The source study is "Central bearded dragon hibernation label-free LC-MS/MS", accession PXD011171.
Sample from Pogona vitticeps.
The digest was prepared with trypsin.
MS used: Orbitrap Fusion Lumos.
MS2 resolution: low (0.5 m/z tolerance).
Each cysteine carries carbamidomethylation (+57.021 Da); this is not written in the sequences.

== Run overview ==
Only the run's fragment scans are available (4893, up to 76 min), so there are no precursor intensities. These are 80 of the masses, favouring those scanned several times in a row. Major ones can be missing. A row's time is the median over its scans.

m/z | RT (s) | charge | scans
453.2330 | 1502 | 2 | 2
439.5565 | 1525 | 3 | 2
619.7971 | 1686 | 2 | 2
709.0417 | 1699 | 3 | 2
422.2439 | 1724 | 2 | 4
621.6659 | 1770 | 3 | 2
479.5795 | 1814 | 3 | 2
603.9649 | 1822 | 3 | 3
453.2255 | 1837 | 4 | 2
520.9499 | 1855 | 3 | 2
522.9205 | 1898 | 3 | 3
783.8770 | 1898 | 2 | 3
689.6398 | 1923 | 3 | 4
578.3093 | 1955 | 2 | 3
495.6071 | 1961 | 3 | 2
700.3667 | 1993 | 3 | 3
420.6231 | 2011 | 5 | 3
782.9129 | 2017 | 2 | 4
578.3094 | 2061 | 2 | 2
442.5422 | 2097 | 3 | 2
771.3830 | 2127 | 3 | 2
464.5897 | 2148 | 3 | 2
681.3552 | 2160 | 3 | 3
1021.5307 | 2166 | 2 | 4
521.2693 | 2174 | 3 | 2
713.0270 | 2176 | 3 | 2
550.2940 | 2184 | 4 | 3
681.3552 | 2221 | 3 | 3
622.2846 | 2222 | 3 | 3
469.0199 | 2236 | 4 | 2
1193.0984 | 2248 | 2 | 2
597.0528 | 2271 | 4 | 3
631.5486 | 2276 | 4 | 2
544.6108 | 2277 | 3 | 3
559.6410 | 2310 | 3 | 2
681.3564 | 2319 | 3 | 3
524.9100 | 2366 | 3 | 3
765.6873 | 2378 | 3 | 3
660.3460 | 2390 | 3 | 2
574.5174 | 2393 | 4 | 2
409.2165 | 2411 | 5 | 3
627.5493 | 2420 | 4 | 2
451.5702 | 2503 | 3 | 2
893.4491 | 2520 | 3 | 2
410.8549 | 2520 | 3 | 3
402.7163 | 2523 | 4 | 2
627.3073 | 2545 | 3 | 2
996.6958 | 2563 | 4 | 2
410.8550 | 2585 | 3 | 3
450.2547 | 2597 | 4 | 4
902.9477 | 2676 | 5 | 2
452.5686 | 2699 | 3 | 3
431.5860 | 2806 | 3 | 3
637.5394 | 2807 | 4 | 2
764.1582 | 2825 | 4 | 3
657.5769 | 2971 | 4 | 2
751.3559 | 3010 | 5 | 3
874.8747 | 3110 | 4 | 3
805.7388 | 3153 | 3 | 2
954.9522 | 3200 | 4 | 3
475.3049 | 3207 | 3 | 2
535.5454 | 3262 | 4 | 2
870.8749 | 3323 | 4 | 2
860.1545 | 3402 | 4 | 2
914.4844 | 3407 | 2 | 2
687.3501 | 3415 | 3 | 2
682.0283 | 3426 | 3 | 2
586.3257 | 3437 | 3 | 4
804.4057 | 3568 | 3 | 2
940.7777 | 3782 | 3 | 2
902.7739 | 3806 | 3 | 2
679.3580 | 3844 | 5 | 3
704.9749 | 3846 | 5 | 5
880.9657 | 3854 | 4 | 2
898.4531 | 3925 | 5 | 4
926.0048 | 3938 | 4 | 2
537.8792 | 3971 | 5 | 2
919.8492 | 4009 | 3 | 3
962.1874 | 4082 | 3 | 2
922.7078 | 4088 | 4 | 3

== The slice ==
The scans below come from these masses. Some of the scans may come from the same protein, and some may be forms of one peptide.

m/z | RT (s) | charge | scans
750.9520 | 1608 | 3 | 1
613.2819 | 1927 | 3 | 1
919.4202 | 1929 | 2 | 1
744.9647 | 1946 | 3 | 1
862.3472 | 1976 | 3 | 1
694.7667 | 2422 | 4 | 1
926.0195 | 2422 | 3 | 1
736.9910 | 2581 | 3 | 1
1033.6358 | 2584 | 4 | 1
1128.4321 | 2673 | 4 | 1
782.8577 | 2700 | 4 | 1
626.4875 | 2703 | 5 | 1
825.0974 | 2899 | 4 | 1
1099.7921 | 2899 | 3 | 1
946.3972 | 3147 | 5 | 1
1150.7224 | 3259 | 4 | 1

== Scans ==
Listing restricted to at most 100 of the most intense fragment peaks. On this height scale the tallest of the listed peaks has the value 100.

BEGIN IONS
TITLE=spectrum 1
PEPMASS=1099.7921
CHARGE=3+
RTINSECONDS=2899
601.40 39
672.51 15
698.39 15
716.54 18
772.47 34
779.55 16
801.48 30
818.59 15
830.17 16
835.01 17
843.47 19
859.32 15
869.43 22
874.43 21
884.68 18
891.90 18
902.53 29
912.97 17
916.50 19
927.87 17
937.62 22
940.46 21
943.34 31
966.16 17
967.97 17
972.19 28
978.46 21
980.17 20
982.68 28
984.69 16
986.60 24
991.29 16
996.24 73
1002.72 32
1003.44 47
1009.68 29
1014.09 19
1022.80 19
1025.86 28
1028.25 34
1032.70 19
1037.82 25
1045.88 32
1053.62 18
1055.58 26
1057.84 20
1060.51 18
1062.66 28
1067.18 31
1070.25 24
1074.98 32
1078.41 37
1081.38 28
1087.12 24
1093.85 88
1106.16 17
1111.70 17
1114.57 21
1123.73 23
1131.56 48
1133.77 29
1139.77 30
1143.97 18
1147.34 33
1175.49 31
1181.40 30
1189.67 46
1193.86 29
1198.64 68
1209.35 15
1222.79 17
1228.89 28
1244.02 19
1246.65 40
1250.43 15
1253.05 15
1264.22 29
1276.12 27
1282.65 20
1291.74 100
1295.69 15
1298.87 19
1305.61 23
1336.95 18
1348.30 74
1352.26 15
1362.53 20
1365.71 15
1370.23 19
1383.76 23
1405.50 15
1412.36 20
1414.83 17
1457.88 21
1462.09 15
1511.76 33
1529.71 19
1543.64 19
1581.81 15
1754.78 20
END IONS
Fragment assignments:
601.40 → y5
672.51 → y6
801.48 → y7
916.50 → y8
1003.44 → y9
1131.56 → y10
1246.65 → y11
1383.76 → y12
1543.64 → y13
772.47 → y13++
830.17 → y14++
967.97 → y16++
996.24 → y17++
1198.64 → y20++
1291.74 → y21++
1348.30 → y22++
1412.36 → y23++
902.53 → b7
1754.78 → b14
1114.57 → y10-NH3
1365.71 → y12-H2O
698.39 → b6-H2O
1074.98 → b17-H2O++
1093.85 → p-H2O+++
Best candidate: CLSNKLWECDGEFDCHDQSDEAPKNSR (confidence 99%)
From: Prolow-density lipoprotein receptor-related protein 1 isoform X1 (LRP1, A0A6J0SDP0)

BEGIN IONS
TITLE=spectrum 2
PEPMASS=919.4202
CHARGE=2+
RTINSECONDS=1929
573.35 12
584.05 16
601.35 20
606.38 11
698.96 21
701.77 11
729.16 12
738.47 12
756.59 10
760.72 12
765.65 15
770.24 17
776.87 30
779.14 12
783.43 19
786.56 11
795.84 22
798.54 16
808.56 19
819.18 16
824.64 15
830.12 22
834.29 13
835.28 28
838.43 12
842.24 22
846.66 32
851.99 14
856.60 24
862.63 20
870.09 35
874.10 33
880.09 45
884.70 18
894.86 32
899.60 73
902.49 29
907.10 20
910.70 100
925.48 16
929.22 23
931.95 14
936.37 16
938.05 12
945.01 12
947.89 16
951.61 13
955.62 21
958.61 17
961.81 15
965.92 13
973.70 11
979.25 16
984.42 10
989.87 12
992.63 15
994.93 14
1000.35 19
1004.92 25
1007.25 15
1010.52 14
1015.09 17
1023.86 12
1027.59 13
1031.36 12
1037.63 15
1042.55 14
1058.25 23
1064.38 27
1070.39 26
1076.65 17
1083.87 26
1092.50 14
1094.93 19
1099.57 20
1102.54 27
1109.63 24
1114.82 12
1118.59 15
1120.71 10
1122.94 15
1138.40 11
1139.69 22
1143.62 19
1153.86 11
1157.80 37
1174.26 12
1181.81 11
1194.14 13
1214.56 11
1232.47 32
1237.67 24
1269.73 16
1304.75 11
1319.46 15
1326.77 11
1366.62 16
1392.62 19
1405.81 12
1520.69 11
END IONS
Fragment assignments:
606.38 → y5
1109.63 → y9
1237.67 → y10
1366.62 → y11
601.35 → b5
729.16 → b6
1232.47 → b10
1392.62 → b11
1520.69 → b12
846.66 → b14++
1214.56 → b10-H2O
910.70 → p-H2O++
Best candidate: SCSHEKNEFLCKNGK (confidence 99%)
From: Prolow-density lipoprotein receptor-related protein 1 isoform X1 (LRP1, A0A6J0SDP0)

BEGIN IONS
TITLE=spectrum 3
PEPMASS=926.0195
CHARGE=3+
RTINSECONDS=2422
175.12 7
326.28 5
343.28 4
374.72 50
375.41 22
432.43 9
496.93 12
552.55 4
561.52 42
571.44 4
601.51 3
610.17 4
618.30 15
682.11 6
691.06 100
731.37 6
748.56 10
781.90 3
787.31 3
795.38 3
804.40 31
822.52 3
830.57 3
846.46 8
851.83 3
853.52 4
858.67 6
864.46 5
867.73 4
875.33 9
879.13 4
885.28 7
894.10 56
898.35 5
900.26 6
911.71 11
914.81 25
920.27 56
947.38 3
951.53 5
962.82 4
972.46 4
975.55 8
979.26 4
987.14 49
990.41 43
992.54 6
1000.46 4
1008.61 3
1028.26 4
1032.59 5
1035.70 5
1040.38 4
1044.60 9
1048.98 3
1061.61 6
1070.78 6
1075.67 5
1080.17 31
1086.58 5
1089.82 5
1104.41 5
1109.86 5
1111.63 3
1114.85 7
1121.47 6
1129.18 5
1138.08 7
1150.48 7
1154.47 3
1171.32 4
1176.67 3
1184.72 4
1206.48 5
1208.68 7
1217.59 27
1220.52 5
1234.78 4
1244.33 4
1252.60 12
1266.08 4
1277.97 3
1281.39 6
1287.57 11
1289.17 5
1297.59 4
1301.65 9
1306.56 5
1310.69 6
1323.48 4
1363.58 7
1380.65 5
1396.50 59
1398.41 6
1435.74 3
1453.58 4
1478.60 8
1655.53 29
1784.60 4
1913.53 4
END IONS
Fragment assignments:
175.12 → y1
374.72 → y6++
432.43 → y7++
992.54 → y8
496.93 → y8++
1121.47 → y9
561.52 → y9++
1380.65 → y12
691.06 → y12++
894.10 → y15++
951.53 → y16++
987.14 → y17++
1044.60 → y18++
1080.17 → y19++
1217.59 → y21++
343.28 → b2
618.30 → b4
804.40 → b6
875.33 → b7
990.41 → b8
1150.48 → b9
1281.39 → b10
1396.50 → b11
1453.58 → b12
1655.53 → b14
1784.60 → b15
1913.53 → b16
1301.65 → b22++
571.44 → y5-NH3
731.37 → y6-NH3
846.46 → y7-NH3
975.55 → y8-NH3
1306.56 → y11-NH3
1363.58 → y12-NH3
1478.60 → y13-NH3
326.28 → b2-NH3
787.31 → b6-NH3
972.46 → b8-H2O
748.56 → y13++ or y6
920.27 → p-H2O+++
Best candidate: WRCDADADCMDGSDEEDCGTRVR (confidence 99%)
From: Prolow-density lipoprotein receptor-related protein 1 isoform X1 (LRP1, A0A6J0SDP0)

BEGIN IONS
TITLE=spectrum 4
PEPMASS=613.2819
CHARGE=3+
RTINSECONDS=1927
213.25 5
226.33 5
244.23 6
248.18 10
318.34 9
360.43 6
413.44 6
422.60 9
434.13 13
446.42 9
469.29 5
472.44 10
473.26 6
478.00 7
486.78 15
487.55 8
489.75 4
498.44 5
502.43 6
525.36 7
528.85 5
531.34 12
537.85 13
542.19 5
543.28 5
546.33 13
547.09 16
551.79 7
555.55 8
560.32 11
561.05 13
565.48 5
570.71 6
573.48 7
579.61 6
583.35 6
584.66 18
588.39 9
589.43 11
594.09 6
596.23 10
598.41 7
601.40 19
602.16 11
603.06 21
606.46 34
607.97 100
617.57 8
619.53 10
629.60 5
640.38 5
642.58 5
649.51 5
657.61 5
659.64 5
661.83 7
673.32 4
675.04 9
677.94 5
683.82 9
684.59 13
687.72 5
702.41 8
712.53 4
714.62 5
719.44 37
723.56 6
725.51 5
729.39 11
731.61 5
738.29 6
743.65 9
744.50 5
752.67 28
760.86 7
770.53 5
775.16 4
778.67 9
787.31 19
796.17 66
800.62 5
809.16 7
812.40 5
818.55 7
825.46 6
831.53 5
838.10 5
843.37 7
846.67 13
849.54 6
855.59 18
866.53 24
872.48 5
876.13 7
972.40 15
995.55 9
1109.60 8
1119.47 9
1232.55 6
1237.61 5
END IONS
Same neutral mass as scan 2, at another charge and at about the same time. The peaks in common include that scan's b5, b6, b10, b14++, y5, y9 and y10.
Fragment assignments:
318.34 → y3
446.42 → y4
606.46 → y5
719.44 → y6
866.53 → y7
434.13 → y7++
995.55 → y8
498.44 → y8++
1109.60 → y9
1237.61 → y10
619.53 → y10++
683.82 → y11++
752.67 → y12++
796.17 → y13++
531.34 → y13+++
876.13 → y14++
584.66 → y14+++
248.18 → b2
601.40 → b5
729.39 → b6
843.37 → b7
422.60 → b7++
972.40 → b8
486.78 → b8++
1119.47 → b9
560.32 → b9++
1232.55 → b10
760.86 → b12++
846.67 → b14++
588.39 → y5-H2O
589.43 → y5-NH3
702.41 → y6-NH3
675.04 → y11-H2O++
743.65 → y12-H2O++
Best candidate: SCSHEKNEFLCKNGK (confidence 99%)
From: Prolow-density lipoprotein receptor-related protein 1 isoform X1 (LRP1, A0A6J0SDP0)

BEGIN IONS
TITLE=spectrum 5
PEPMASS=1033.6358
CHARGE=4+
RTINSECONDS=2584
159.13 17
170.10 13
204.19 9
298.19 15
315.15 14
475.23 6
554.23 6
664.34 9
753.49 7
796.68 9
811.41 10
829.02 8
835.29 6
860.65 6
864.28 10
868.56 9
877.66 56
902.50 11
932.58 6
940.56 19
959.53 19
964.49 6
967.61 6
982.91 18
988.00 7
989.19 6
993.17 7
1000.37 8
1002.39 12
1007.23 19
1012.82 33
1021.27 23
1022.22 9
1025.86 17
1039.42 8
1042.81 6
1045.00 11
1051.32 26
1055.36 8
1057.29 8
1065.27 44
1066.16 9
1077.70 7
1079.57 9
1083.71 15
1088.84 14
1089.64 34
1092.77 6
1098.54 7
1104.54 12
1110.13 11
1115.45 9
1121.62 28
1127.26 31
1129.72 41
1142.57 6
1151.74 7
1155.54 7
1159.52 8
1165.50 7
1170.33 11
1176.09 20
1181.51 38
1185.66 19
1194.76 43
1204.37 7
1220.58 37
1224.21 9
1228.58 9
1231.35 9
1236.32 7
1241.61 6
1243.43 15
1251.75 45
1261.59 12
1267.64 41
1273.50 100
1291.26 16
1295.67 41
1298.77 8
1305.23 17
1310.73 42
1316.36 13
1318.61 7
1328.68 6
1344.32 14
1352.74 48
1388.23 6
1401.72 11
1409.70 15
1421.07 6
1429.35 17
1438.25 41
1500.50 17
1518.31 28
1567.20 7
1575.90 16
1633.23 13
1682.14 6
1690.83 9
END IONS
Fragment assignments:
664.34 → y6
811.41 → y7
940.56 → y8
1243.43 → y11
1500.50 → y13
877.66 → y15++
1021.27 → y17++
1065.27 → y18++
1129.72 → y19++
796.68 → y20+++
1251.75 → y21++
1409.70 → y24++
1438.25 → y25++
1518.31 → y26++
1575.90 → y27++
1088.84 → y28+++
1127.26 → y29+++
1273.50 → y32+++
315.15 → b2
475.23 → b3
1429.35 → b11
298.19 → b2-NH3
829.02 → y14++ or y21-H2O+++
159.13 → immonium W
Best candidate: WQCDYDNDCGDNSDEESCKPRPCSESEFSCANGR (confidence 99%)
From: Prolow-density lipoprotein receptor-related protein 1 isoform X1 (LRP1, A0A6J0SDP0)

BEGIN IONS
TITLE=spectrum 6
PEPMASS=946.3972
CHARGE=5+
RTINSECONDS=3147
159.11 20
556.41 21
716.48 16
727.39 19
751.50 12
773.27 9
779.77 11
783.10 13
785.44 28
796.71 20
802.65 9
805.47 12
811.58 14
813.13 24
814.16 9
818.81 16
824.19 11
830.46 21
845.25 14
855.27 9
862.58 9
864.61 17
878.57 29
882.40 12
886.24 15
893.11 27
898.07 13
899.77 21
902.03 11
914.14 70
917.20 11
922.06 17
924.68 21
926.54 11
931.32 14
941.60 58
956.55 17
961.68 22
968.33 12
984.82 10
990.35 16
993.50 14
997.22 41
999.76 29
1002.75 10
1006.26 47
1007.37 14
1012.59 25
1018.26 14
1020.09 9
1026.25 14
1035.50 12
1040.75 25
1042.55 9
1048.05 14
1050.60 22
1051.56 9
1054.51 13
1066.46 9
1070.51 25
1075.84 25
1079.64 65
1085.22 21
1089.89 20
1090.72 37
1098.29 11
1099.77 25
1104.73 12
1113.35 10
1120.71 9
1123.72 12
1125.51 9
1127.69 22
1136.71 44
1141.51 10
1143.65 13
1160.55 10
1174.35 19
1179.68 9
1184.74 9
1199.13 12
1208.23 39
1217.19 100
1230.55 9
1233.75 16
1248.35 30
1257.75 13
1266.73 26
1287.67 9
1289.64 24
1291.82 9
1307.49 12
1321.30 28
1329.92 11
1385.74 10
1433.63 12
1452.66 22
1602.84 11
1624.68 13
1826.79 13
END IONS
Fragment assignments:
556.41 → y5
716.48 → y6
830.46 → y7
1289.64 → y11
1452.66 → y12
1624.68 → y14
893.11 → y15++
1079.64 → y19++
1136.71 → y20++
1217.19 → y21++
1266.73 → y22++
968.33 → y25+++
878.57 → b14++
1826.79 → b15
914.14 → b15++
1006.26 → b17++
1208.23 → y21-H2O++
159.11 → immonium W
Best candidate: SITFQKCEHTSLCYAPSWVCDGSNDCGDYSDEQNCPGVRK (confidence 99%)
From: Prolow-density lipoprotein receptor-related protein 1 isoform X1 (LRP1, A0A6J0SDP0)

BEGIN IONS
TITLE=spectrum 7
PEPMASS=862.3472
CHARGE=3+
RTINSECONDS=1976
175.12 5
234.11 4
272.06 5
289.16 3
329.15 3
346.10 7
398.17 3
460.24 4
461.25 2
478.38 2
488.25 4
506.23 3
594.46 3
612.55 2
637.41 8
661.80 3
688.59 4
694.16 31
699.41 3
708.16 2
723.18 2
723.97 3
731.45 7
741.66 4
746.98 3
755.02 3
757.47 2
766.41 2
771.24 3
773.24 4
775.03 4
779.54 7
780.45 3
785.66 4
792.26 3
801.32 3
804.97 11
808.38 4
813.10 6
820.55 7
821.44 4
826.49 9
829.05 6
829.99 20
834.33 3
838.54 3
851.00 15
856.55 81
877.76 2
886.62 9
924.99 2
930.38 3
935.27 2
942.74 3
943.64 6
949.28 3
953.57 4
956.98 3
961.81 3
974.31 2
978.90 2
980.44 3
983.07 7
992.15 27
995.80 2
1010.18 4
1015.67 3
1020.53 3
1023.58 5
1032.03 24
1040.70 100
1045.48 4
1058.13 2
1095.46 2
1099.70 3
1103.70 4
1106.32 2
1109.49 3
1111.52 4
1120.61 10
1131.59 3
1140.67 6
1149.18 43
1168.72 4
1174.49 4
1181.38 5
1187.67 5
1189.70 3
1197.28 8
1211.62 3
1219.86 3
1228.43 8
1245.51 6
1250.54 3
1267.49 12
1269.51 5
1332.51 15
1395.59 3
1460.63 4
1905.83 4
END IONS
Fragment assignments:
175.12 → y1
723.18 → y11++
804.97 → y12++
886.62 → y13++
992.15 → y15++
1040.70 → y16++
694.16 → y16+++
1120.61 → y17++
1149.18 → y18++
289.16 → b2
346.10 → b3
1197.28 → b10
856.55 → p-H2O+++
Best candidate: QCGCPPNYYGDRCQHNKCDR (confidence 99%)
From: Prolow-density lipoprotein receptor-related protein 1 isoform X1 (LRP1, A0A6J0SDP0)

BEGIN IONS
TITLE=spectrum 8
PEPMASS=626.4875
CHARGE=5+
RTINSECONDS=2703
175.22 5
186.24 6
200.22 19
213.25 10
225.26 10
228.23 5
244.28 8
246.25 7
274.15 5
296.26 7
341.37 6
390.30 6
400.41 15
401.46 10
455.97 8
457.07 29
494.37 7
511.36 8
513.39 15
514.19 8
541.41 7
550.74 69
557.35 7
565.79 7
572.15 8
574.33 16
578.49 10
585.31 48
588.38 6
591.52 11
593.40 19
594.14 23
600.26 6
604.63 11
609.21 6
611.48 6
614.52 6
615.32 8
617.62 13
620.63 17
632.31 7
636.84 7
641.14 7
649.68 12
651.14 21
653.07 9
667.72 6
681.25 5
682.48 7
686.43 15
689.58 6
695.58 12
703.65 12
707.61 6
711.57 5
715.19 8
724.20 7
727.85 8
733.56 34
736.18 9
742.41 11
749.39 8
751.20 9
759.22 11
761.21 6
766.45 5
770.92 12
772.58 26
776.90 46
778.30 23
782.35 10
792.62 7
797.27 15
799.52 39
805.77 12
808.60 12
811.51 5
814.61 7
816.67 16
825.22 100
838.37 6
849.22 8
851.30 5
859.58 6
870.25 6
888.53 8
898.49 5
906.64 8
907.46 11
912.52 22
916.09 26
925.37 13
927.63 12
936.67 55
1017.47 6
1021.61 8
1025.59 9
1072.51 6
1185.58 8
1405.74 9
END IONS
Fragment assignments:
175.22 → y1
541.41 → y4
742.41 → y6
799.52 → y7
400.41 → y7++
912.52 → y8
457.07 → y8++
1025.59 → y9
513.39 → y9++
593.40 → y10++
859.58 → y15++
936.67 → y17++
686.43 → y19+++
778.30 → y21+++
816.67 → y22+++
225.26 → b2
296.26 → b3
585.31 → b5
797.27 → b7
925.37 → b8
1072.51 → b9
916.09 → b17++
927.63 → y17-H2O++
Best candidate: SHACEPDQFGKPGGCSDICLLGNSHKTR (confidence 99%)
From: Prolow-density lipoprotein receptor-related protein 1 isoform X1 (LRP1, A0A6J0SDP0)

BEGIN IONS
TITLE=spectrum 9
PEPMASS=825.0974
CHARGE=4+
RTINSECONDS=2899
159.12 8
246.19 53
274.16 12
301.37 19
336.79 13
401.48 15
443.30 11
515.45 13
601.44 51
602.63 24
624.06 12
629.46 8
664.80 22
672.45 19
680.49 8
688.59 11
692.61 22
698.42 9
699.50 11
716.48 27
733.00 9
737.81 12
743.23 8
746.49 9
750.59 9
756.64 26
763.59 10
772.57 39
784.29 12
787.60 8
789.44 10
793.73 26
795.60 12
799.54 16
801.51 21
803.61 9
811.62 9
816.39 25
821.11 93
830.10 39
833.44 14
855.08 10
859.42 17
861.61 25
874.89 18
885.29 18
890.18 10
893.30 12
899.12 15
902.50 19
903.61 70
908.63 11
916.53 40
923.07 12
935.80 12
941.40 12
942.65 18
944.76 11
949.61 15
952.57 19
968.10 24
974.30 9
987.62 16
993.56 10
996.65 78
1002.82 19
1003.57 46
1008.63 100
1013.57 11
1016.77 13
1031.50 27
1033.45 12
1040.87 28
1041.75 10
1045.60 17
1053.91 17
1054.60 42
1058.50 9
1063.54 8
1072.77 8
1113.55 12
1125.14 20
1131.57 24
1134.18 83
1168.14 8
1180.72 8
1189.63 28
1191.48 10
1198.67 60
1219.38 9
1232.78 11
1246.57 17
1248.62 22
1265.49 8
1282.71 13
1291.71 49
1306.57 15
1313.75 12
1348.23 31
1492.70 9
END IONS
The same neutral mass as scan 1, in a different charge state and at about the same time. Shared peaks include scan 1's y11, y13++, y14++, y16++, y17++, y20++, y21++ and y22++.
Fragment assignments:
601.44 → y5
301.37 → y5++
672.45 → y6
336.79 → y6++
801.51 → y7
401.48 → y7++
916.53 → y8
1003.57 → y9
1131.57 → y10
1246.57 → y11
624.06 → y11++
692.61 → y12++
772.57 → y13++
830.10 → y14++
903.61 → y15++
968.10 → y16++
996.65 → y17++
1053.91 → y18++
1134.18 → y19++
1198.67 → y20++
1291.71 → y21++
1348.23 → y22++
274.16 → b2
716.48 → b6
902.50 → b7
1031.50 → b8
1306.57 → b10
1492.70 → b12
1313.75 → b21++
698.42 → b6-H2O
1013.57 → b8-H2O
246.19 → a2
1191.48 → b19++ or b9
159.12 → immonium W
602.63 → y5 iso1
Best candidate: CLSNKLWECDGEFDCHDQSDEAPKNSR (confidence 99%)
From: Prolow-density lipoprotein receptor-related protein 1 isoform X1 (LRP1, A0A6J0SDP0)

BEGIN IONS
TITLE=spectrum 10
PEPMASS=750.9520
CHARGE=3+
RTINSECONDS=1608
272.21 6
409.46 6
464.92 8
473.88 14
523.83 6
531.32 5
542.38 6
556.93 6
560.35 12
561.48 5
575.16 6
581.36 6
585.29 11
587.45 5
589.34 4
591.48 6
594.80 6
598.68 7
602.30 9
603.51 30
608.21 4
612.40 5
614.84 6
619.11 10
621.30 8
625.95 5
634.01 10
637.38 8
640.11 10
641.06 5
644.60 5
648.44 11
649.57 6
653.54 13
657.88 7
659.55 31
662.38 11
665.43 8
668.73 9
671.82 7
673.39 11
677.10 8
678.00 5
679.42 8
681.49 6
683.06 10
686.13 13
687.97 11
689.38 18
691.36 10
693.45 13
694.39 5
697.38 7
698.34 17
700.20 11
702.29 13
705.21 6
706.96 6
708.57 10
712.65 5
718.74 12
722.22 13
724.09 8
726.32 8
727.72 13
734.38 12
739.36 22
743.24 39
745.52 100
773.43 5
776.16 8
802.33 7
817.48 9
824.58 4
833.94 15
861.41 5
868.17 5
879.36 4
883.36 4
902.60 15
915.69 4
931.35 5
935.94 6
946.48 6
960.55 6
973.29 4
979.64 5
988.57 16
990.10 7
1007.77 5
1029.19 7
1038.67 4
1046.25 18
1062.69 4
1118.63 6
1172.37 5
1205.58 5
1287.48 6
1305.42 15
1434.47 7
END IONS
Fragment assignments:
272.21 → y2
560.35 → y4
689.38 → y5
817.48 → y6
946.48 → y7
473.88 → y7++
1205.58 → y10
603.51 → y10++
833.94 → y14++
902.60 → y15++
602.30 → y15+++
988.57 → y17++
659.55 → y17+++
585.29 → b5
700.20 → b6
931.35 → b8
523.83 → b9++
1305.42 → b12
1434.47 → b13
1172.37 → b11-H2O
653.54 → b12++ or y17-H2O+++
1046.25 → b9 or y18++
561.48 → y4 iso1
Best candidate: CDGDHDCADGSDEKECKPR (confidence 99%)
From: Prolow-density lipoprotein receptor-related protein 1 isoform X1 (LRP1, A0A6J0SDP0)

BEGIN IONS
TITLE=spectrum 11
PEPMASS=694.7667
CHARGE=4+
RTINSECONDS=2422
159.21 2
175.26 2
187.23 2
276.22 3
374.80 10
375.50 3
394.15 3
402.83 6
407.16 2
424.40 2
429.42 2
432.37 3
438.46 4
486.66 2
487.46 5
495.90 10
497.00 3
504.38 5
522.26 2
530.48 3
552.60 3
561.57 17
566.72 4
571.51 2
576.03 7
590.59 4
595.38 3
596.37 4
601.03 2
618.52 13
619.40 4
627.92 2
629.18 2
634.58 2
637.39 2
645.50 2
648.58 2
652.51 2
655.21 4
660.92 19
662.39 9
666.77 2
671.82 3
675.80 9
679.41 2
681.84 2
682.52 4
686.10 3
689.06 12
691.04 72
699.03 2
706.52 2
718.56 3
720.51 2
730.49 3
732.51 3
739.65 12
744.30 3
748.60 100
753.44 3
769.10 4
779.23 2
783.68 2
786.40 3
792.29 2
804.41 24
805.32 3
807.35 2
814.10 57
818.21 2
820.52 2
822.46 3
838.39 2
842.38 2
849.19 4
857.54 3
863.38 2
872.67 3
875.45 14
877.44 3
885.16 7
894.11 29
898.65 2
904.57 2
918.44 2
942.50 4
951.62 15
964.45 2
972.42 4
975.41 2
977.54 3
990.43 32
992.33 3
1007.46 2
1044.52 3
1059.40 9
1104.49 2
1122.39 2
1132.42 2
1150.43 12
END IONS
Same neutral mass as scan 3, in a different charge state and at about the same time. Shared peaks include scan 3's b8, b9, y6++, y9++, y12++, y15++, y16++ and y18++.
Fragment assignments:
374.80 → y6++
863.38 → y7
561.57 → y9++
662.39 → y11++
691.04 → y12++
814.10 → y14++
894.11 → y15++
951.62 → y16++
1044.52 → y18++
618.52 → b4
804.41 → b6
875.45 → b7
990.43 → b8
495.90 → b8++
1150.43 → b9
730.49 → y6-H2O
739.65 → y13-H2O++
786.40 → b6-H2O
972.42 → b8-H2O
748.60 → y6 or y13++
619.40 → b4 iso1
805.32 → b6 iso1
Best candidate: WRCDADADCMDGSDEEDCGTRVR (confidence 99%)
From: Prolow-density lipoprotein receptor-related protein 1 isoform X1 (LRP1, A0A6J0SDP0)

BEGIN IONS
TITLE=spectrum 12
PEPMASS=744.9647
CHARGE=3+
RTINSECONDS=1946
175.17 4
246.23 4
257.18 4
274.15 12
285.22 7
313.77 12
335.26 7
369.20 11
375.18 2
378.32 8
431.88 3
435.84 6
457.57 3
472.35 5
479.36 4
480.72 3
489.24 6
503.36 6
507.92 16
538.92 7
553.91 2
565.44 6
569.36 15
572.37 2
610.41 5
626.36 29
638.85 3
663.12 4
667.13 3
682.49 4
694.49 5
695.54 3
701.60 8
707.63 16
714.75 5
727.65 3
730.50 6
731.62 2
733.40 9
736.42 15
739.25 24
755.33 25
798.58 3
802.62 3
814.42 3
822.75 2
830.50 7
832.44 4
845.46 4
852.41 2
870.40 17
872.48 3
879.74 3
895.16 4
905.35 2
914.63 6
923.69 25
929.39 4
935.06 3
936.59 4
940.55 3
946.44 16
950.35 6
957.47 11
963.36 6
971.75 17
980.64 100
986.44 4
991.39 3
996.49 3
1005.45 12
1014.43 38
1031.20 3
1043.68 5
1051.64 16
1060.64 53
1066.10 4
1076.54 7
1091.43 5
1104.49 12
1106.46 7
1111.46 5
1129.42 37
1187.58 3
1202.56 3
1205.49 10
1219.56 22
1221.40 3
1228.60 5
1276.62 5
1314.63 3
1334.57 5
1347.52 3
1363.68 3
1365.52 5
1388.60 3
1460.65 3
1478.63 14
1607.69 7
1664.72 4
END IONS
Fragment assignments:
175.17 → y1
335.26 → y2
472.35 → y3
569.36 → y4
285.22 → y4++
626.36 → y5
313.77 → y5++
755.33 → y6
870.40 → y7
957.47 → y8
1014.43 → y9
507.92 → y9++
1129.42 → y10
565.44 → y10++
1228.60 → y11
1388.60 → y12
830.50 → y14++
923.69 → y16++
980.64 → y17++
1060.64 → y18++
707.63 → y18+++
274.15 → b2
730.50 → b6
845.46 → b7
1005.45 → b8
1104.49 → b9
1219.56 → b10
1276.62 → b11
638.85 → b11++
1363.68 → b12
682.49 → b12++
1478.63 → b13
1607.69 → b14
1664.72 → b15
852.41 → y7-H2O
996.49 → y9-H2O
1111.46 → y10-H2O
1051.64 → y18-H2O++
1460.65 → b13-H2O
246.23 → a2
971.75 → y17-H2O++ or y17-NH3++
739.25 → p-H2O+++
731.62 → b6 iso1
Best candidate: LCNGERDCVDGSDEGPHCR (confidence 99%)
From: Prolow-density lipoprotein receptor-related protein 1 isoform X1 (LRP1, A0A6J0SDP0)

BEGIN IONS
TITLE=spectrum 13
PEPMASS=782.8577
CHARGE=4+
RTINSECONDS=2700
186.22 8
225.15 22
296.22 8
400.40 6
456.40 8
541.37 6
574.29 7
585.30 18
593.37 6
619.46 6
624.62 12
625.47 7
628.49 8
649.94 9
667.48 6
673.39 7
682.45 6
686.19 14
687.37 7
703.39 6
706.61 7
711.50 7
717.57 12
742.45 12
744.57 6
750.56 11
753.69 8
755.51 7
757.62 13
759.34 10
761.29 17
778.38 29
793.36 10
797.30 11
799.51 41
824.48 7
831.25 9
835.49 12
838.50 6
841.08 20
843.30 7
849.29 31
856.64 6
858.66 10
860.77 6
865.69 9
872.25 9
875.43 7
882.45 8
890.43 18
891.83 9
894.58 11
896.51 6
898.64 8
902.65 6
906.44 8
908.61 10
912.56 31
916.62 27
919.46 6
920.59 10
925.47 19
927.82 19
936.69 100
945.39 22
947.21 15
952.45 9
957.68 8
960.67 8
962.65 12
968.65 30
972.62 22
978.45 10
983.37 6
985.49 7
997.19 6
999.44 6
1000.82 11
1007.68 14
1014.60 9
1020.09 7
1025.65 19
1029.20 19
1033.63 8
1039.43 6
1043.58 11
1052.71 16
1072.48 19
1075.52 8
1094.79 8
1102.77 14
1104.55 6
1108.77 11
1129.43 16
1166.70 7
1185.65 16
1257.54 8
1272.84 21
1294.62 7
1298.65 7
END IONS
The same neutral mass as scan 8, at another charge and at about the same time. Shared peaks include scan 8's y4, y6, y7, y7++, y8, y9, y10++ and y17++.
Fragment assignments:
541.37 → y4
628.49 → y5
742.45 → y6
799.51 → y7
400.40 → y7++
912.56 → y8
1025.65 → y9
1185.65 → y10
593.37 → y10++
1298.65 → y11
649.94 → y11++
831.25 → y14++
936.69 → y17++
1000.82 → y18++
1029.20 → y19++
1102.77 → y20++
1166.70 → y21++
1272.84 → y23++
225.15 → b2
296.22 → b3
585.30 → b5
682.45 → b6
797.30 → b7
925.47 → b8
1072.48 → b9
1129.43 → b10
1257.54 → b11
858.66 → b16++
972.62 → b18++
1052.71 → b19++
1294.62 → b24++
894.58 → y8-H2O
1020.09 → y19-H2O++
1043.58 → b19-H2O++
Best candidate: SHACEPDQFGKPGGCSDICLLGNSHKTR (confidence 99%)
From: Prolow-density lipoprotein receptor-related protein 1 isoform X1 (LRP1, A0A6J0SDP0)

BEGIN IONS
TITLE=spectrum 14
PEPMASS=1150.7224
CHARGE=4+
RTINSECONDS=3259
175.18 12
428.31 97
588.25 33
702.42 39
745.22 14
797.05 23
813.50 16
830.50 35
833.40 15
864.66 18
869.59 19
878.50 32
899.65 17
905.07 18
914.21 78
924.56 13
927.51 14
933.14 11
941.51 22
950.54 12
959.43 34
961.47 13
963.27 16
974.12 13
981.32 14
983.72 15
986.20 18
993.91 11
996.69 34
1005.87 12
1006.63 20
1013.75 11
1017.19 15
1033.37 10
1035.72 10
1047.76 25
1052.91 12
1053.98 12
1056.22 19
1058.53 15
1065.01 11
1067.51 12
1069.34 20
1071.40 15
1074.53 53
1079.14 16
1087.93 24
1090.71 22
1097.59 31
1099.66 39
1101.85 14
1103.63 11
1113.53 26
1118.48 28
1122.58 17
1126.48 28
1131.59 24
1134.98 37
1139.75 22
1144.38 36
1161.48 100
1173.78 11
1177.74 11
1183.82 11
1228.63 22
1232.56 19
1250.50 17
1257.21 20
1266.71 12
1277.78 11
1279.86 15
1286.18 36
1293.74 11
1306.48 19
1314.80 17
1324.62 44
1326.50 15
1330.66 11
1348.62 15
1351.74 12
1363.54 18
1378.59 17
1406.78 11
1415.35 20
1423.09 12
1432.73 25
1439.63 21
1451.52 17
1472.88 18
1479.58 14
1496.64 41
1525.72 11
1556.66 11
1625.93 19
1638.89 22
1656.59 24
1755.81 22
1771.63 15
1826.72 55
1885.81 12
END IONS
Compared with scan 6, this peptide measures about 128.09 Da lighter. Shared peaks include scan 6's b14++, b15 and b15++. Shifted by that mass: that scan's y5 to 428.31 (y4 here), y6 to 588.25 (y5 here), y7 to 702.42 (y6 here), y11 to 1161.48 (y10 here), y12 to 1324.62 (y11 here).
Fragment assignments:
175.18 → y1
428.31 → y4
588.25 → y5
702.42 → y6
830.50 → y7
959.43 → y8
1074.53 → y9
1161.48 → y10
1324.62 → y11
1439.63 → y12
1496.64 → y13
1656.59 → y14
1771.63 → y15
1423.09 → y25++
1131.59 → b9
1232.56 → b10
1432.73 → b12
797.05 → b13++
1755.81 → b14
878.50 → b14++
1826.72 → b15
914.21 → b15++
1228.63 → b20++
1286.18 → b21++
1314.80 → b22++
1415.35 → b24++
1472.88 → b25++
1035.72 → b26+++
1638.89 → b28++
941.51 → y8-H2O
1479.58 → y13-NH3
1113.53 → b9-H2O
1139.75 → b19-H2O++
1885.81 → y16 or b32++
Best candidate: SITFQKCEHTSLCYAPSWVCDGSNDCGDYSDEQNCPGVR (confidence 99%)
From: Prolow-density lipoprotein receptor-related protein 1 isoform X1 (LRP1, A0A6J0SDP0)

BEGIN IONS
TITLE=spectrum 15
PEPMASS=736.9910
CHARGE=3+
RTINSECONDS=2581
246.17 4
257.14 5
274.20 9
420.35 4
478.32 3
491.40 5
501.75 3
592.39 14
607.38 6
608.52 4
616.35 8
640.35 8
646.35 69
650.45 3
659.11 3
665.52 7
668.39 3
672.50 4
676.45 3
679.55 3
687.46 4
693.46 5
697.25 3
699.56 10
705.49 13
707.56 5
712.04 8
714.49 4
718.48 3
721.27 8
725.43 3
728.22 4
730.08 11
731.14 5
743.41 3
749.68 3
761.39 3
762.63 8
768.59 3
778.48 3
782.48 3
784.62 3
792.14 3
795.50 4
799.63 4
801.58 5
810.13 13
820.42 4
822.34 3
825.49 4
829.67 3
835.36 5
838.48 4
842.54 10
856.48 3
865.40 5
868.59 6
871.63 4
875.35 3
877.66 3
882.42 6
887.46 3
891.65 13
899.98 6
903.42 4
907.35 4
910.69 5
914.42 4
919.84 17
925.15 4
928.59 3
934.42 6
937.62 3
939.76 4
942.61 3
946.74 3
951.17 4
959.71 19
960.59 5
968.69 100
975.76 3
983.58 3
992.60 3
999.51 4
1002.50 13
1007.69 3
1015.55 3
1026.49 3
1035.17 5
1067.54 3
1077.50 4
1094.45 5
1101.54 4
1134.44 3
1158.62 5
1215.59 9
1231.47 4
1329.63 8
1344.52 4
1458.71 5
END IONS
Fragment assignments:
420.35 → y4
491.40 → y5
592.39 → y6
705.49 → y7
842.54 → y8
1002.50 → y9
1101.54 → y10
1158.62 → y11
1215.59 → y12
1329.63 → y13
665.52 → y13++
1458.71 → y14
730.08 → y14++
810.13 → y15++
891.65 → y16++
919.84 → y17++
968.69 → y18++
646.35 → y18+++
699.56 → y19+++
274.20 → b2
687.46 → y7-H2O
825.49 → y8-NH3
959.71 → y18-H2O++
721.27 → y14-H2O++ or y14-NH3++
Best candidate: LCPGYCENGGVCHLTASGTR (confidence 99%)
From: Prolow-density lipoprotein receptor-related protein 1 isoform X1 (LRP1, A0A6J0SDP0)

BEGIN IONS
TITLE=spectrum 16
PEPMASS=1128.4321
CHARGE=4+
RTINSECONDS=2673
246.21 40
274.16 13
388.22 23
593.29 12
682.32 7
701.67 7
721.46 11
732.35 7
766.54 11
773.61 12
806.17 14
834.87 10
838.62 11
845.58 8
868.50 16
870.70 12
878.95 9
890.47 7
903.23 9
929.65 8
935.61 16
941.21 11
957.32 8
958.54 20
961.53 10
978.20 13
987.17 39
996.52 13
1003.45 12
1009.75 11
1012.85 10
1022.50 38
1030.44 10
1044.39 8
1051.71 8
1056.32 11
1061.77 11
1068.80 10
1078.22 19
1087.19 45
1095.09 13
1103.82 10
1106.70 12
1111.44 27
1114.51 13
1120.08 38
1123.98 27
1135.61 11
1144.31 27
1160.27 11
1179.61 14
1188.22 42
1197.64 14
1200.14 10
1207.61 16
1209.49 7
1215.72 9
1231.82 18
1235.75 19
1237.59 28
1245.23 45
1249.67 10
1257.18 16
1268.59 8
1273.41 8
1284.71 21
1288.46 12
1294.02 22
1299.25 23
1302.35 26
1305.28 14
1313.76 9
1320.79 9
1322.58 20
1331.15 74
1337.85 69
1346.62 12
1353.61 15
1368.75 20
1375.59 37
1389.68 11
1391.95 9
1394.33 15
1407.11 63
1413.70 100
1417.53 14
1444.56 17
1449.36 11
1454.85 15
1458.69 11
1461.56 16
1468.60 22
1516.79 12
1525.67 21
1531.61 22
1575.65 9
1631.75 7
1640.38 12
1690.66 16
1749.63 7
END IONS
Fragment assignments:
593.29 → y5
721.46 → y6
868.50 → y7
996.52 → y8
1197.64 → y10
1284.71 → y11
1444.56 → y12
1531.61 → y13
766.54 → y13++
834.87 → y14++
958.54 → y16++
987.17 → y17++
1022.50 → y18++
1087.19 → y19++
1188.22 → y21++
1245.23 → y22++
1331.15 → y24++
941.21 → y25+++
1468.60 → y26++
1640.38 → y29++
1337.85 → y34+++
1375.59 → y35+++
274.16 → b2
388.22 → b3
957.32 → b7
1346.62 → b10
1461.56 → b11
1575.65 → b12
1690.66 → b13
246.21 → a2
1123.98 → p-H2O++++
Best candidate: CININWRCDNDNDCGDNSDEAGCSHSCSSNQFKCNSGR (confidence 99%)
From: Prolow-density lipoprotein receptor-related protein 1 isoform X1 (LRP1, A0A6J0SDP0)

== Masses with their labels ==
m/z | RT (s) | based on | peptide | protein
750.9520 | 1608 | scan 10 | CDGDHDCADGSDEKECKPR | LRP1
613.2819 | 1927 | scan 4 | SCSHEKNEFLCKNGK | LRP1
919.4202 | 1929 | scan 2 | SCSHEKNEFLCKNGK | LRP1
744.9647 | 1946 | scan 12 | LCNGERDCVDGSDEGPHCR | LRP1
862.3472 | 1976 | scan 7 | QCGCPPNYYGDRCQHNKCDR | LRP1
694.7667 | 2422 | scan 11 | WRCDADADCMDGSDEEDCGTRVR | LRP1
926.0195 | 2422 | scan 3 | WRCDADADCMDGSDEEDCGTRVR | LRP1
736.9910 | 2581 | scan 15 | LCPGYCENGGVCHLTASGTR | LRP1
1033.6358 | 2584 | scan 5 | WQCDYDNDCGDNSDEESCKPRPCSESEFSCANGR | LRP1
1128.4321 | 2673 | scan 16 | CININWRCDNDNDCGDNSDEAGCSHSCSSNQFKCNSGR | LRP1
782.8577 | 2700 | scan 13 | SHACEPDQFGKPGGCSDICLLGNSHKTR | LRP1
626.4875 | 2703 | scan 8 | SHACEPDQFGKPGGCSDICLLGNSHKTR | LRP1
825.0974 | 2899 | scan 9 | CLSNKLWECDGEFDCHDQSDEAPKNSR | LRP1
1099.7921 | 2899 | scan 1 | CLSNKLWECDGEFDCHDQSDEAPKNSR | LRP1
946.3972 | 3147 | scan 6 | SITFQKCEHTSLCYAPSWVCDGSNDCGDYSDEQNCPGVRK | LRP1
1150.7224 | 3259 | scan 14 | SITFQKCEHTSLCYAPSWVCDGSNDCGDYSDEQNCPGVR | LRP1

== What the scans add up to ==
- Scans 1, 2, 3, 4, 5, 6, 7, 8, 9, 10, 11, 12, 13, 14, 15 and 16: 12 peptides of Prolow-density lipoprotein receptor-related protein 1 isoform X1 (LRP1, A0A6J0SDP0). These scans cover residues 172-190, 556-583, 1066-1103, 2727-2766, 2943-2969, 3625-3658, 3666-3684, 3702-3724, 3812-3826 and 4380-4419 of its 4619 residues.